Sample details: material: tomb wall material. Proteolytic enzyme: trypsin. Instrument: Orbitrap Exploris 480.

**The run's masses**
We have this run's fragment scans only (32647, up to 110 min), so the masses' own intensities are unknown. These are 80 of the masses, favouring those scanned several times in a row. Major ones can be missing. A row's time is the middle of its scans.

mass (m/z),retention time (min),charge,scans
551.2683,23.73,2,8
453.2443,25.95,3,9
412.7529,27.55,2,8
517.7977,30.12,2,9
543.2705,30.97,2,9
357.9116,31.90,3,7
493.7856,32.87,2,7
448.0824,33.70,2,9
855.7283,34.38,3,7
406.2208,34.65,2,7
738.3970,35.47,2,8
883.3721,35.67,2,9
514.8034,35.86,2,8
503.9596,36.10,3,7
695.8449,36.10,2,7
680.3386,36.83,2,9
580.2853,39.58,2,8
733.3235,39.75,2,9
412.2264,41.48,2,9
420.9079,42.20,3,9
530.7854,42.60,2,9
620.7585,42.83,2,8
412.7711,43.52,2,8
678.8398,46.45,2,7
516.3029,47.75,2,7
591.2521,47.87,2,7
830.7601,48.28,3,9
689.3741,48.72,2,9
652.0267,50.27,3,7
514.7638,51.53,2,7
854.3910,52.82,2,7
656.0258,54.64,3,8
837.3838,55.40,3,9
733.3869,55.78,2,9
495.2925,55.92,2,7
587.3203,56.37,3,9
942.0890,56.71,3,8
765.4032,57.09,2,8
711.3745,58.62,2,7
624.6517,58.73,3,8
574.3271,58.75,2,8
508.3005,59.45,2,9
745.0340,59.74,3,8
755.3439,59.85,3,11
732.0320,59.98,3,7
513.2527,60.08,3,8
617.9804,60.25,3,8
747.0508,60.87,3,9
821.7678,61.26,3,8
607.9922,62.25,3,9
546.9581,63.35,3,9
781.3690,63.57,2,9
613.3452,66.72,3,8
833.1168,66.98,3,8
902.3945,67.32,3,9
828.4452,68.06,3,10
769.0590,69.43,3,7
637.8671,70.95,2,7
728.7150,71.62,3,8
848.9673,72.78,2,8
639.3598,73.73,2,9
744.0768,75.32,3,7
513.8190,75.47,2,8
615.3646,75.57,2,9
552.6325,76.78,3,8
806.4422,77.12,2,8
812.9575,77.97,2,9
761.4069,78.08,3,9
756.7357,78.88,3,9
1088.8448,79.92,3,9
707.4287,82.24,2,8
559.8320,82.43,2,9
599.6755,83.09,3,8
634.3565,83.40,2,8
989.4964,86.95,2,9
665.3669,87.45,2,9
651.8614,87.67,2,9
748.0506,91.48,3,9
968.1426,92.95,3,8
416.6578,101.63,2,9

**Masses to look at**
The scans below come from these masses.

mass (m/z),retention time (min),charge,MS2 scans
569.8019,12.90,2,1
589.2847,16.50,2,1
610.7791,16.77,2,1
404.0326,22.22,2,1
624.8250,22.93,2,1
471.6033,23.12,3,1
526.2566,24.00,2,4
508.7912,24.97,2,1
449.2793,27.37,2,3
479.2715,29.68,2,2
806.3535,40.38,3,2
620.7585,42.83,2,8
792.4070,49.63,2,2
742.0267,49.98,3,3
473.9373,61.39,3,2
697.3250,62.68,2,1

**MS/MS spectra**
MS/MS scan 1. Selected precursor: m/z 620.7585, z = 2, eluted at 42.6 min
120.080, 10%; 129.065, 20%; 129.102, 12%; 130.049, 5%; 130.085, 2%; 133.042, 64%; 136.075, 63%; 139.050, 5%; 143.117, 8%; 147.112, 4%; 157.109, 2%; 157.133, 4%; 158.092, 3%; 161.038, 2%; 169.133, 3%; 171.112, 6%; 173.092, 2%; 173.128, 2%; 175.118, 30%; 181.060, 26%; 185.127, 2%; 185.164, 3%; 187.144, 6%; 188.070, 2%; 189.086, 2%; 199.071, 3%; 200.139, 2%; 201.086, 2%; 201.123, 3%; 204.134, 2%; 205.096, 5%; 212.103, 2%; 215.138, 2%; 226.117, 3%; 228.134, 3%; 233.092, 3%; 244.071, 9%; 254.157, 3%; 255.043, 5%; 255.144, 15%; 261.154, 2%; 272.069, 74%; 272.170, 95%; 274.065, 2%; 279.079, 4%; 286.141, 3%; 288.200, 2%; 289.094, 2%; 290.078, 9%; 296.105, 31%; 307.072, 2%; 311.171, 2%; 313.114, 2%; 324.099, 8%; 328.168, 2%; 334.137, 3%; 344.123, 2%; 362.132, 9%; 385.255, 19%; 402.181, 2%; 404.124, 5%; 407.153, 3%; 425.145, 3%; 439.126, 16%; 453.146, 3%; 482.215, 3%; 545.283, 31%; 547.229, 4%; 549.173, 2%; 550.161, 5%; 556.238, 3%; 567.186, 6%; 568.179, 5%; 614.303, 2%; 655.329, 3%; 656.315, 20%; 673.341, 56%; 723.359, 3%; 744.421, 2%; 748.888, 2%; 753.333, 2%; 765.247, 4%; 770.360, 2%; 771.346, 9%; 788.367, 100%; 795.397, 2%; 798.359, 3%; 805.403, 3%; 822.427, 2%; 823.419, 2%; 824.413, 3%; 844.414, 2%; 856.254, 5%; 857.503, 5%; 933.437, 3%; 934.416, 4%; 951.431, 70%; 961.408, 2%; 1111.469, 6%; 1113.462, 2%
Fragment ions:
  130.049 b1
  133.042 Imm-C(cam)
  136.075 Imm-Y
  157.109 y1-H2O
  158.092 y1-NH3
  175.118 y1
  255.144 y2-NH3
  272.069 b2-H2O
  272.170 y2
  289.094 int QC(cam)
  290.078 b2
  296.105 int C(cam)Y-CO
  324.099 int C(cam)Y
  385.255 y3
  402.181 int QC(cam)L
  404.124 int DQC(cam)
  407.153 int YDQ
  425.145 a3
  439.126 int C(cam)YD
  453.146 b3
  545.283 y4
  547.229 y8-H2O^2
  550.161 b4-H2O
  556.238 y8^2
  567.186 int C(cam)YDQ
  656.315 y5-NH3
  673.341 y5
  770.360 y6-H2O
  771.346 y6-NH3
  788.367 y6
  856.254 b6
  951.431 y7
  1111.469 y8
Rank 1: (ac)-SC(cam)YDQC(cam)LPR
ID confidence: 99%
Other candidates: nothing close

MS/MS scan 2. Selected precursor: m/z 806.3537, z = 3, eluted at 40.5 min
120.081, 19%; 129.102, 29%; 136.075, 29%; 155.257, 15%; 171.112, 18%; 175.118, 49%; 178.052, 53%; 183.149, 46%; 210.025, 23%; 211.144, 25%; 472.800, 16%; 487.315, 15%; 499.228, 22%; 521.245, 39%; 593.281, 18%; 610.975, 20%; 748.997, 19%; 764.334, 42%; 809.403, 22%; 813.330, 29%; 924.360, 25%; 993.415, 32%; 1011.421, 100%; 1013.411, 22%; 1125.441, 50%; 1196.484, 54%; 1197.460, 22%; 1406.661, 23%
Fragment ions:
  175.118 y1
  183.149 a2
  211.144 b2
  499.228 b4
  521.245 y4
  764.334 y6
  813.330 b7
  924.360 y7
  993.415 b9-H2O
  1011.421 b9
  1125.441 y9
  1196.484 y10
  1406.661 b13
Rank 1: LPC(cam)QPC(cam)GPTPLANSC(cam)NESC(cam)VR
ID confidence: 99%
Other candidates: nothing close

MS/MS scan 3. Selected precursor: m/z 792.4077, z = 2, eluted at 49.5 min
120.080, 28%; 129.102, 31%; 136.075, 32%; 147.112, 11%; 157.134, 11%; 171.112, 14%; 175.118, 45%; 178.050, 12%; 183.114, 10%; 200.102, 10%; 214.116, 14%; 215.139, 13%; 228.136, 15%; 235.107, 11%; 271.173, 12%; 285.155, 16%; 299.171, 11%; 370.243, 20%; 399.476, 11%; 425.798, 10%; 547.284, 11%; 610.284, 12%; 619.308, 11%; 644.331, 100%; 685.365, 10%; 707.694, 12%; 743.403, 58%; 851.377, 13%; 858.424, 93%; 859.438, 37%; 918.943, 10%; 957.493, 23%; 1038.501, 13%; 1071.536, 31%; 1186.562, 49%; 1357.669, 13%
Fragment ions:
  171.112 int GL
  175.118 y1
  214.116 int NV
  228.136 b3
  285.155 b4
  547.284 y5
  610.284 b7-NH3
  644.331 y6
  743.403 y7
  858.424 y8
  957.493 y9
  1071.536 y10
  1186.562 y11
Rank 1: AGVGLDNVDVPAATER
ID confidence: 99%
Other candidates: nothing close

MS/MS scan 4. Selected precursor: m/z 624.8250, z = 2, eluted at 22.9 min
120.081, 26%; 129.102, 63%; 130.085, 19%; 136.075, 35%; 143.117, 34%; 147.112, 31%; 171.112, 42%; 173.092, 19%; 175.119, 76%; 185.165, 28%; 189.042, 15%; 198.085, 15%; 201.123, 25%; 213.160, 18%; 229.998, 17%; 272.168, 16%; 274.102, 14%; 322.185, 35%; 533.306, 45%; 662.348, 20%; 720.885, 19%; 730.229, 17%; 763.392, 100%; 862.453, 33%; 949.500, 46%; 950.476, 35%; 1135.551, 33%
Fragment ions:
  143.117 a2
  171.112 b2
  175.119 y1
  201.123 int VT
  274.102 int GES
  533.306 y5
  662.348 y6
  763.392 y7
  862.453 y8
  949.500 y9
  1135.551 y11
Rank 1: LGESVTEGTVTR
ID confidence: 99%
Other candidates: nothing close

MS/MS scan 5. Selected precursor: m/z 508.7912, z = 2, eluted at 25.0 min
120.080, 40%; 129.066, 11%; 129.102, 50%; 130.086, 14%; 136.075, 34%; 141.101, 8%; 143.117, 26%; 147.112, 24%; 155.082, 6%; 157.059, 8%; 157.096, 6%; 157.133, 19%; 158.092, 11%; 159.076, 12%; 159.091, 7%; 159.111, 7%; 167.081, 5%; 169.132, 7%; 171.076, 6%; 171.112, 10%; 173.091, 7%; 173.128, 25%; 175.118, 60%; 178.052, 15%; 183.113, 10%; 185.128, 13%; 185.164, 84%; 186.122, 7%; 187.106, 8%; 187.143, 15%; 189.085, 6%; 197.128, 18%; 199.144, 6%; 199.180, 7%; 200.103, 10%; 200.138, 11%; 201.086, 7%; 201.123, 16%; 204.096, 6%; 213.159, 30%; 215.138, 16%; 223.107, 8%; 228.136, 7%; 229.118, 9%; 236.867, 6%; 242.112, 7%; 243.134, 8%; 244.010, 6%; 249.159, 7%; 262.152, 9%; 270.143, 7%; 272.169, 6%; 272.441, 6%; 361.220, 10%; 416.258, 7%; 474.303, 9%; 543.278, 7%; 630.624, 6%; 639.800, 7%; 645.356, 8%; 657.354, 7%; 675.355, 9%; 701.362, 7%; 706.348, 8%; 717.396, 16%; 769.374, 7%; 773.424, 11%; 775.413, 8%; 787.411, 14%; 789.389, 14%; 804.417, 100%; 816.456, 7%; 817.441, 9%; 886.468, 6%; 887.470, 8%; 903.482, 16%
Fragment ions: none made
Rank 1: unassigned

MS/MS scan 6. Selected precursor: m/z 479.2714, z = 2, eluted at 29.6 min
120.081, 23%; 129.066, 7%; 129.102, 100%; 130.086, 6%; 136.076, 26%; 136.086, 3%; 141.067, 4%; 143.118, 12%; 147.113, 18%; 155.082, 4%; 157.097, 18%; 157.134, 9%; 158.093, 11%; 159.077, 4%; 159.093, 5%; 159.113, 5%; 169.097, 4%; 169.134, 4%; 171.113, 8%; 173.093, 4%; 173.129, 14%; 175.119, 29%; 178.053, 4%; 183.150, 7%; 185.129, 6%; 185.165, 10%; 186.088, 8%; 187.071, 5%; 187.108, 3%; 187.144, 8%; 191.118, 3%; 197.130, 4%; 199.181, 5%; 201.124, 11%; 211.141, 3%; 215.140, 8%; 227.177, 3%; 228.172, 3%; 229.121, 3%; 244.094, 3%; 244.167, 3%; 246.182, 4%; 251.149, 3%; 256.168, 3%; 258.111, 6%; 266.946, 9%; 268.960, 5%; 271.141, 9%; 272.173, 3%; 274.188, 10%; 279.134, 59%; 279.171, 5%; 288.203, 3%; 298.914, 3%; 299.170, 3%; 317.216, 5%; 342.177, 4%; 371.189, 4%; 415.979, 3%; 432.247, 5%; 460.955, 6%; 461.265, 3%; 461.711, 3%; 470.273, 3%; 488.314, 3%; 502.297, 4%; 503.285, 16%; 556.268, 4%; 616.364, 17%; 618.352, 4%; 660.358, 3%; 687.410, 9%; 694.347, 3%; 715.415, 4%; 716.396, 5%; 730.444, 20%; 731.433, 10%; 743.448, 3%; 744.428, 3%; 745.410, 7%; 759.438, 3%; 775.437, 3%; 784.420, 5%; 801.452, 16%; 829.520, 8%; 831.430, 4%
Fragment ions:
  129.102 a2
  130.086 y1-NH3
  147.113 y1
  157.097 b2
  228.172 y2-H2O
  246.182 y2
  256.168 int ALA
  258.111 int ADA
  271.141 b3
  299.170 int NAL
  317.216 y3
  342.177 b4
  432.247 y4
  470.273 p-H2O^2
  503.285 y5
  616.364 y6
  687.410 y7
  694.347 b8-H2O
  784.420 y8-NH3
  801.452 y8
Rank 1: GVNALADAVK
ID confidence: 99%
Other candidates: nothing close

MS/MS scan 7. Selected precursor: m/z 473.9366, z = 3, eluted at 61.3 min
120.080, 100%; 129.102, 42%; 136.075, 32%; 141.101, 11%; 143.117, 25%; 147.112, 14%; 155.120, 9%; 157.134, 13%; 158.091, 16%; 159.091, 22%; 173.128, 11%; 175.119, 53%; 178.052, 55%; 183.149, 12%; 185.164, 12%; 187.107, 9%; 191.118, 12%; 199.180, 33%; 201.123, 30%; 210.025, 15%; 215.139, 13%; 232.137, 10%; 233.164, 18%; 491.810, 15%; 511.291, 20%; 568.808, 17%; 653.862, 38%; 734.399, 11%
Fragment ions: none made
Rank 1: no reliable match

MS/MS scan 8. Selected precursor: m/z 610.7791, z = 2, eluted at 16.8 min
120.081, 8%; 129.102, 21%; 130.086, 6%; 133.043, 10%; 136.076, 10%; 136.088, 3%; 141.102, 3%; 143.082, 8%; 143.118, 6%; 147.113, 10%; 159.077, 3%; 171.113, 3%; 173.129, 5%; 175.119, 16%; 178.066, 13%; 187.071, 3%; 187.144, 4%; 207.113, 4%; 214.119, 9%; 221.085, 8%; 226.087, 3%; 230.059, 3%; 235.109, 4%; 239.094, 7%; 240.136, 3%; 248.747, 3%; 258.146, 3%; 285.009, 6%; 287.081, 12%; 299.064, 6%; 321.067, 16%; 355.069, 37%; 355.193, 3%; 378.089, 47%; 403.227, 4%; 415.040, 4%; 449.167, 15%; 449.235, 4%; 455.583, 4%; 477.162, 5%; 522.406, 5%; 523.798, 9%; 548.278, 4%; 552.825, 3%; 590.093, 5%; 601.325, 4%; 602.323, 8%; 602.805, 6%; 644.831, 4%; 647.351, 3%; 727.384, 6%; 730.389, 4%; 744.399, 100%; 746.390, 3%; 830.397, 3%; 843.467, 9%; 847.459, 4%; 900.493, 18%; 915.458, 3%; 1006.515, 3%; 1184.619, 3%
Fragment ions:
  133.043 a1
  143.118 int VA-CO
  159.077 int AS
  171.113 int VA
  175.119 y1
  240.136 int VAS-H2O
  258.146 int VAS
  321.067 b2
  378.089 b3
  477.162 b4
  548.278 y6
  647.351 y7
  744.399 y8
  843.467 y9
  900.493 y10
Rank 1: C(cam)C(cam)GVPVASGGTR
ID confidence: 99%
Other candidates: nothing close

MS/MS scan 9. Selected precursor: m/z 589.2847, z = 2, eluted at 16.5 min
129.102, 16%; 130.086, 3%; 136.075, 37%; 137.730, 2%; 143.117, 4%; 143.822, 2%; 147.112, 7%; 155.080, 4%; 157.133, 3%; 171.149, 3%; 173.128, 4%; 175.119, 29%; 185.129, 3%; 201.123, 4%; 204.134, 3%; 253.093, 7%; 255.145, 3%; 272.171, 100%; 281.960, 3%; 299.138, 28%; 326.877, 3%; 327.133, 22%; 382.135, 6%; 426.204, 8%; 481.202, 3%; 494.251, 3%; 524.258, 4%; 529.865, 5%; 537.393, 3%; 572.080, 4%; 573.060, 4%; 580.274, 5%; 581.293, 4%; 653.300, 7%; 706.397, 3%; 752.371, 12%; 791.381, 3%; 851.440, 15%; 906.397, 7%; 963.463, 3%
Fragment ions:
  136.075 Imm-Y
  175.119 y1
  253.093 int HD
  255.145 y2-NH3
  272.171 y2
  299.138 a2
  327.133 b2
  382.135 int EHD
  426.204 b3
  481.202 int VEHD
  524.258 y4
  580.274 p-H2O^2
  653.300 y5
  752.371 y6
  791.381 b6
  851.440 y7
  906.397 b7
Rank 1: YYVVEHDPR
ID confidence: 99%
Other candidates: nothing close

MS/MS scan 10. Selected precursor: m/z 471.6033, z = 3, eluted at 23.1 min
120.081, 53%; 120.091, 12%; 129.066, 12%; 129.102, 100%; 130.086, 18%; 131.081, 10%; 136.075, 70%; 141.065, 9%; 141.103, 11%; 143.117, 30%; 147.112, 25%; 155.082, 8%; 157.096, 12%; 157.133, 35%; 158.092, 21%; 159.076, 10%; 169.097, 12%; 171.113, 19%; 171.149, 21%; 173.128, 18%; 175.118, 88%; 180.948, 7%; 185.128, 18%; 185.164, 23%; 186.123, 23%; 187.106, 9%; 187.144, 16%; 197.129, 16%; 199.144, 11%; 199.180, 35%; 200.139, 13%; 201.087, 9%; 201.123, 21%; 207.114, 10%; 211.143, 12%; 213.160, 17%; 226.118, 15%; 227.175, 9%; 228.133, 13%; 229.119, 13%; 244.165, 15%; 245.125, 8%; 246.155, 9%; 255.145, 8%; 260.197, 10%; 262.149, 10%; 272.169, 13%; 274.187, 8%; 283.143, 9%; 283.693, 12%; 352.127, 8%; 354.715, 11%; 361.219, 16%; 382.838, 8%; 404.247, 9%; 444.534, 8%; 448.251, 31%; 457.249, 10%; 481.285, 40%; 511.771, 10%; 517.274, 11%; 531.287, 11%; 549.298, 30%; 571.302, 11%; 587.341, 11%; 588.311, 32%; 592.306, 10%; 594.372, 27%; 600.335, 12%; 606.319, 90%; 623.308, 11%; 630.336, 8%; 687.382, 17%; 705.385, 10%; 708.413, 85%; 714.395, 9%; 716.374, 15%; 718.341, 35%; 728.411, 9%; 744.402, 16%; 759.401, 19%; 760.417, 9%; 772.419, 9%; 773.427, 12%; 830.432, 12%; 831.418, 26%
Fragment ions:
  129.102 a2
  157.096 b2
  158.092 y1-NH3
  175.118 y1
  245.125 y2-NH3
  262.149 y2
  354.715 b7^2
  361.219 y3
  404.247 b8^2
  448.251 y4
  481.285 b5
  531.287 y5-H2O
  549.298 y5
  588.311 y6-H2O
  594.372 b6
  606.319 y6
  687.382 y7-H2O
  705.385 y7
  708.413 b7
Rank 1: GVRPAINVGTSVSR
ID confidence: 99%
Other candidates: nothing close

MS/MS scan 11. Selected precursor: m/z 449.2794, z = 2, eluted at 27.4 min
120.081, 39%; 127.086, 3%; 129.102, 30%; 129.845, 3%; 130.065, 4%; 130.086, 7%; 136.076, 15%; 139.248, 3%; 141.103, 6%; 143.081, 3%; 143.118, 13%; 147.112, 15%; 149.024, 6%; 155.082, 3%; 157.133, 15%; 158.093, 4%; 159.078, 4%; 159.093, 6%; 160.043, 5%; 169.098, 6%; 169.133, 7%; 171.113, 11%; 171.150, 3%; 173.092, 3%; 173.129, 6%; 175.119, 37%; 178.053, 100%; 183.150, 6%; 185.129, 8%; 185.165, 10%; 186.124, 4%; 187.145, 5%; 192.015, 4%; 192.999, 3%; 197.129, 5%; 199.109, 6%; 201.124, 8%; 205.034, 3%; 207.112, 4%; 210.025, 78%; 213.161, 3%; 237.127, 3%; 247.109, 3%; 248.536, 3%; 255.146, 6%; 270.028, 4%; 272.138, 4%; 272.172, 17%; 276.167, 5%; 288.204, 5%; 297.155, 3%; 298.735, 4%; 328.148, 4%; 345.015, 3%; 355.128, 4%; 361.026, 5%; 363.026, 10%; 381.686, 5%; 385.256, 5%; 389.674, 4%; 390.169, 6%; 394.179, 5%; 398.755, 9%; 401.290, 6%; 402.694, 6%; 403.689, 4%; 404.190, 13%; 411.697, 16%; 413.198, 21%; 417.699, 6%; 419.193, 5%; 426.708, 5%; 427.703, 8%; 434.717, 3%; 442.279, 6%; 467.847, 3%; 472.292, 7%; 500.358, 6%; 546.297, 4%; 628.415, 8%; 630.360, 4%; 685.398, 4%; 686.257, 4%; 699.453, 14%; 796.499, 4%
Fragment ions:
  158.093 y1-NH3
  171.113 a2
  175.119 y1
  199.109 b2
  288.204 y2
  398.755 y7^2
  401.290 y3
  500.358 y4
  628.415 y5
  699.453 y6
  796.499 y7
Rank 1: TPAQVLIR
ID confidence: 30%
Other candidates: TPAQVIIR - 30%; TPAQVLLR - 30%

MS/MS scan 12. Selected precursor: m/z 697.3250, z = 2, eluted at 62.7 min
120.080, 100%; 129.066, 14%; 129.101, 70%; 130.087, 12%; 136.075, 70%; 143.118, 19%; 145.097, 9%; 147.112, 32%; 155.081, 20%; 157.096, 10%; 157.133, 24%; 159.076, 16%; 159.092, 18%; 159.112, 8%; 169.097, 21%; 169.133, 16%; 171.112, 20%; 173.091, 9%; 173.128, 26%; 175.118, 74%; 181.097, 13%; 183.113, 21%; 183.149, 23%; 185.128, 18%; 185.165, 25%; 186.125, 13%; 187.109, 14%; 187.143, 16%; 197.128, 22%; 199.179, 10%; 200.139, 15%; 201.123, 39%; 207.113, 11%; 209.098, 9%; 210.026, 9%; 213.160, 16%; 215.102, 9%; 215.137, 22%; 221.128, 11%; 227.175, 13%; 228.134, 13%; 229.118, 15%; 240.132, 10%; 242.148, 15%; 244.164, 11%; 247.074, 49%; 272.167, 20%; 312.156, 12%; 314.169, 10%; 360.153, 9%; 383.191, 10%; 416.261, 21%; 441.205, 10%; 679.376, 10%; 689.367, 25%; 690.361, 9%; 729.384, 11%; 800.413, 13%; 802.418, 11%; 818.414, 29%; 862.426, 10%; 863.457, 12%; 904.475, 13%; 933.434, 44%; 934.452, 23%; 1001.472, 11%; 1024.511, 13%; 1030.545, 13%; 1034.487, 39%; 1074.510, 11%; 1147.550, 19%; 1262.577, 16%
Fragment ions:
  159.092 Imm-W
  175.118 y1
  242.148 int AAV
  247.074 b2
  360.153 b3
  416.261 y4
  689.367 y6
  800.413 y7-H2O
  818.414 y7
  933.434 y8
  1034.487 y9
  1262.577 y11
Rank 1: MDLTDESWAAVR
ID confidence: 99%
Other candidates: nothing close

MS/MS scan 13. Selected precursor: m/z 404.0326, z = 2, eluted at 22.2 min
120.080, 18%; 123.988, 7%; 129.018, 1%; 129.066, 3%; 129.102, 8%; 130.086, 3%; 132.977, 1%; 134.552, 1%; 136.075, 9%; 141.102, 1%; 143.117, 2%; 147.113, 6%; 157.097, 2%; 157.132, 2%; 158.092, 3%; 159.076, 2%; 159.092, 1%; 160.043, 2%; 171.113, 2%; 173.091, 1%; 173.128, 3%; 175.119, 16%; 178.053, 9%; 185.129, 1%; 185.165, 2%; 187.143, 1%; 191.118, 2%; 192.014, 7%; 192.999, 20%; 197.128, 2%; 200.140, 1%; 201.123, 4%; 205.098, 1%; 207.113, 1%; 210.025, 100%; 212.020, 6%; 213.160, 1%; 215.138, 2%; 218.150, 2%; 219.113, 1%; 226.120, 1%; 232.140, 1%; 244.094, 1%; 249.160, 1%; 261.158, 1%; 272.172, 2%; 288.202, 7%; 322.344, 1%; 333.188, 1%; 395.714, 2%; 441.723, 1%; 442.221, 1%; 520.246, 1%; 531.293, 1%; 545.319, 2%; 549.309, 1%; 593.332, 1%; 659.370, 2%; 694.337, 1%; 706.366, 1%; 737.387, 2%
Fragment ions: none made
Rank 1: no reliable match

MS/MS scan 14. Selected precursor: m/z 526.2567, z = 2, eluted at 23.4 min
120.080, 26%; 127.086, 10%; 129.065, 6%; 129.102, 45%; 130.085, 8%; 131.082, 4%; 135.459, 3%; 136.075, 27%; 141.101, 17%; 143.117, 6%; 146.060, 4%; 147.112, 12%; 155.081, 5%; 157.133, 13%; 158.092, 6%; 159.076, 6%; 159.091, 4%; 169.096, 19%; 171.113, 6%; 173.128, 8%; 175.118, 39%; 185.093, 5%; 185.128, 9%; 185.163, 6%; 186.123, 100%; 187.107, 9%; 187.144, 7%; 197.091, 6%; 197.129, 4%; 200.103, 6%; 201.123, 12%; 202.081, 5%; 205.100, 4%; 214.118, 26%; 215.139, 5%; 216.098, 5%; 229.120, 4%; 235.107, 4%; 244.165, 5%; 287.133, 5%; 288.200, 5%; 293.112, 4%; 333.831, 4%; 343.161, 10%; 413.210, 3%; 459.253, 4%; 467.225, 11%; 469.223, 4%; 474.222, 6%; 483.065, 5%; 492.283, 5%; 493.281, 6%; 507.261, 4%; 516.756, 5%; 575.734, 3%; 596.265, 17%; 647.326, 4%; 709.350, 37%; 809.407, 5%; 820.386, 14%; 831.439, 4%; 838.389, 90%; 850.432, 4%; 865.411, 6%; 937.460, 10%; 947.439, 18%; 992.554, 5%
Fragment ions:
  136.075 Imm-Y
  158.092 y1-NH3
  175.118 y1
  186.123 a2
  197.091 b2-NH3
  201.123 int VE-CO
  214.118 b2
  229.120 int VE
  287.133 y2-NH3
  293.112 int EY
  343.161 b3
  467.225 y3
  596.265 y4
  709.350 y5
  820.386 y6-H2O
  838.389 y6
  937.460 y7
Rank 1: NVELEYER
ID confidence: 90%
Other candidates: nothing close

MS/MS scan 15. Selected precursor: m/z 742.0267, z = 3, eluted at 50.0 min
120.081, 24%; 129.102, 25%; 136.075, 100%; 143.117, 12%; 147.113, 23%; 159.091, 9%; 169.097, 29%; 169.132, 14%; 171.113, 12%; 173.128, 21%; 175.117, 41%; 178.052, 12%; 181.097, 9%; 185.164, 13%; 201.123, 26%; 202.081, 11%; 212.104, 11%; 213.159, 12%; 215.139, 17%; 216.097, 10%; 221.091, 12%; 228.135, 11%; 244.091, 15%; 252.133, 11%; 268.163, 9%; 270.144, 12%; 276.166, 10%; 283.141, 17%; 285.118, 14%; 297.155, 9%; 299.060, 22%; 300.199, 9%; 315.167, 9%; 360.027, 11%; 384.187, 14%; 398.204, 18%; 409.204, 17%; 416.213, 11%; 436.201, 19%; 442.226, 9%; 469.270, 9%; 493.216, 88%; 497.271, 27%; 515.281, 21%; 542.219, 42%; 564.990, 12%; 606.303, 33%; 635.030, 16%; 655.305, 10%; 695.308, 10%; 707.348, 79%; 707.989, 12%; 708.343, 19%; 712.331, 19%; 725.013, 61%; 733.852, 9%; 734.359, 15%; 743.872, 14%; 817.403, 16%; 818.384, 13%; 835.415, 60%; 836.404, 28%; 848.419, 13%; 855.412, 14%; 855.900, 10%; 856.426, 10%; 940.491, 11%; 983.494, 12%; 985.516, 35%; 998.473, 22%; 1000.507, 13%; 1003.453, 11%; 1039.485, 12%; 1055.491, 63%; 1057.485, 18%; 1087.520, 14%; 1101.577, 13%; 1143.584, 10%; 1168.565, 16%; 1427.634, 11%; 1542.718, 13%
Fragment ions:
  136.075 Imm-Y
  143.117 int LG-CO
  169.097 int PA
  171.113 int LG
  173.128 a2
  175.117 y1
  201.123 b2
  202.081 int NS
  215.139 int TI
  216.097 int TGG
  221.091 int GY
  276.166 y2
  283.141 int PAN
  297.155 b4-H2O
  315.167 b4
  384.187 b5-H2O
  409.204 y7-H2O^2
  436.201 y3
  493.216 y4
  497.271 b6-H2O
  515.281 b6
  542.219 int PANSGD
  606.303 y5
  707.348 y6
  817.403 y7-H2O
  818.384 y7-NH3
  835.415 y7
  855.412 y16^2
  998.473 y8
  1039.485 b12-NH3
  1055.491 y9
  1168.565 y10
  1427.634 y13
Rank 1: VTGGSIPANSGDLGYQTIGC(cam)TR
ID confidence: 99%
Other candidates: nothing close

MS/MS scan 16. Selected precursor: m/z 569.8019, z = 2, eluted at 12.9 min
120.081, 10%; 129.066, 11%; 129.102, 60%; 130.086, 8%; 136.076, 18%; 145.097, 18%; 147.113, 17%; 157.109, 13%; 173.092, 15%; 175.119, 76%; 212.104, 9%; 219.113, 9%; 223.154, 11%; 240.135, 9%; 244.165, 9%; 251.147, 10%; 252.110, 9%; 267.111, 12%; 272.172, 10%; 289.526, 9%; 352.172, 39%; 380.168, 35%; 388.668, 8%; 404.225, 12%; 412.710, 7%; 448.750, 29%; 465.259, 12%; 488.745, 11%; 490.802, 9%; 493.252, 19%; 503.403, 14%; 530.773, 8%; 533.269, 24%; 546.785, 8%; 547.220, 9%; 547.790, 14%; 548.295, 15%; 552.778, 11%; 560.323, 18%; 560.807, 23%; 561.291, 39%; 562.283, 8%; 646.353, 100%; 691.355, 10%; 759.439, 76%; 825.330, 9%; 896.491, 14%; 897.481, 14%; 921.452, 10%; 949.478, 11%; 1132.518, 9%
Fragment ions:
  129.102 y1-H2O
  130.086 y1-NH3
  147.113 y1
  223.154 int HL-CO
  251.147 int HL
  252.110 int NH
  352.172 a3
  380.168 b3
  448.750 y7^2
  465.259 a4
  493.252 b4
  533.269 y4
  560.807 p-H2O^2
  561.291 p-NH3^2
  646.353 y5
  759.439 y6
  896.491 y7
Rank 1: QNHLLAEWK
ID confidence: 95%
Other candidates: nothing close

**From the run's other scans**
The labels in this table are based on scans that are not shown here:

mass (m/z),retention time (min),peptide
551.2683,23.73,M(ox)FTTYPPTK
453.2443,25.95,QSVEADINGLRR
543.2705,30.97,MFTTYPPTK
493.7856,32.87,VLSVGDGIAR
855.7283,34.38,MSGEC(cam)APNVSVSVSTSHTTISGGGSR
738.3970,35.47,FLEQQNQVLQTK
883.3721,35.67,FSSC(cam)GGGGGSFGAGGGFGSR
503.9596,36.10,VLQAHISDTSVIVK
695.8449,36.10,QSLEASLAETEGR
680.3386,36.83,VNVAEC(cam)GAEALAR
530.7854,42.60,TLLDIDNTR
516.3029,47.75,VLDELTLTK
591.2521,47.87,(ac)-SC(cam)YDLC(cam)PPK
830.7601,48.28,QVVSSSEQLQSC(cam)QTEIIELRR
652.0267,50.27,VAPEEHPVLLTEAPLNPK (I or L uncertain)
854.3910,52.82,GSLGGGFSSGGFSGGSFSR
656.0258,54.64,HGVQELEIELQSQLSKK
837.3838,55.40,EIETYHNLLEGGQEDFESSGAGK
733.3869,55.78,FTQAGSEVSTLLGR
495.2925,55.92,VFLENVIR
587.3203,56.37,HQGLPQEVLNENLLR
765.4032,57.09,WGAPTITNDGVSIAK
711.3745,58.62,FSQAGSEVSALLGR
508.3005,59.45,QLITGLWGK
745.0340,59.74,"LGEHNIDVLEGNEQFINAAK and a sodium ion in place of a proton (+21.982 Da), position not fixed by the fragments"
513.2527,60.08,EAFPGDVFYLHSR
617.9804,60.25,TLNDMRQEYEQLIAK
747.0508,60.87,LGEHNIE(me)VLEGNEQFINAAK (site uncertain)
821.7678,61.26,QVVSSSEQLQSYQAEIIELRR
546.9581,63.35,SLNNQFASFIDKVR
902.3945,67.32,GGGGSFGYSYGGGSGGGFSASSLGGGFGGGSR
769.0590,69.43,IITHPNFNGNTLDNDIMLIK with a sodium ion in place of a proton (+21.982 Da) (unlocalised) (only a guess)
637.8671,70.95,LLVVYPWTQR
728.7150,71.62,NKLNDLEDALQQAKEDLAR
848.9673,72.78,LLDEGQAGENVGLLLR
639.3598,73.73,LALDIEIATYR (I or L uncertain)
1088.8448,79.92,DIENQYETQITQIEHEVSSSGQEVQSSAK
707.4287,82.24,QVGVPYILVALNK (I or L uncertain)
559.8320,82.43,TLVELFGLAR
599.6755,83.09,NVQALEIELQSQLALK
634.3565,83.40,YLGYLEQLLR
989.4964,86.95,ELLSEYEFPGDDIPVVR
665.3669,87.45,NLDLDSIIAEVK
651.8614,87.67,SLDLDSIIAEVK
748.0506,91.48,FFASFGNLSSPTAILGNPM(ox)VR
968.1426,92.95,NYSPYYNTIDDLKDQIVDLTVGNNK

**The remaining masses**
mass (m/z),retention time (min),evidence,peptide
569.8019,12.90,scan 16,QNHLLAEWK
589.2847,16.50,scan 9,YYVVEHDPR
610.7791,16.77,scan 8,C(cam)C(cam)GVPVASGGTR
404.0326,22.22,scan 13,not assigned
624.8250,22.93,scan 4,LGESVTEGTVTR
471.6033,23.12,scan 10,GVRPAINVGTSVSR
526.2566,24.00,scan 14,NVELEYER
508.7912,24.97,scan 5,not assigned
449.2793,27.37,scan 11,TPAQVLIR (I or L uncertain)
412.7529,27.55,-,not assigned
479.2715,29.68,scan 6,GVNALADAVK
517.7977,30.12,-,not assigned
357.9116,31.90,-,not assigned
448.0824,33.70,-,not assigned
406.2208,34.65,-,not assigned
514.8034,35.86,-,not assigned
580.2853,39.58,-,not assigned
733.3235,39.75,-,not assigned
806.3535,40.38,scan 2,LPC(cam)QPC(cam)GPTPLANSC(cam)NESC(cam)VR
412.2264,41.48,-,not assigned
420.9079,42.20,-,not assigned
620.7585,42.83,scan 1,(ac)-SC(cam)YDQC(cam)LPR
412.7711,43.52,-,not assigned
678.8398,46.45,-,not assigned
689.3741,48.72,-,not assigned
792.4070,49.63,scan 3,AGVGLDNVDVPAATER
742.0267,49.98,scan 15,VTGGSIPANSGDLGYQTIGC(cam)TR
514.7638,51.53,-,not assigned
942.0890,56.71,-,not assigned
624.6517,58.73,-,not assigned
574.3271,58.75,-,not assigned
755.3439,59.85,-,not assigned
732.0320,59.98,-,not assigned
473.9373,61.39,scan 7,not assigned
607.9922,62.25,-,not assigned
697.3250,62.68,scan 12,MDLTDESWAAVR
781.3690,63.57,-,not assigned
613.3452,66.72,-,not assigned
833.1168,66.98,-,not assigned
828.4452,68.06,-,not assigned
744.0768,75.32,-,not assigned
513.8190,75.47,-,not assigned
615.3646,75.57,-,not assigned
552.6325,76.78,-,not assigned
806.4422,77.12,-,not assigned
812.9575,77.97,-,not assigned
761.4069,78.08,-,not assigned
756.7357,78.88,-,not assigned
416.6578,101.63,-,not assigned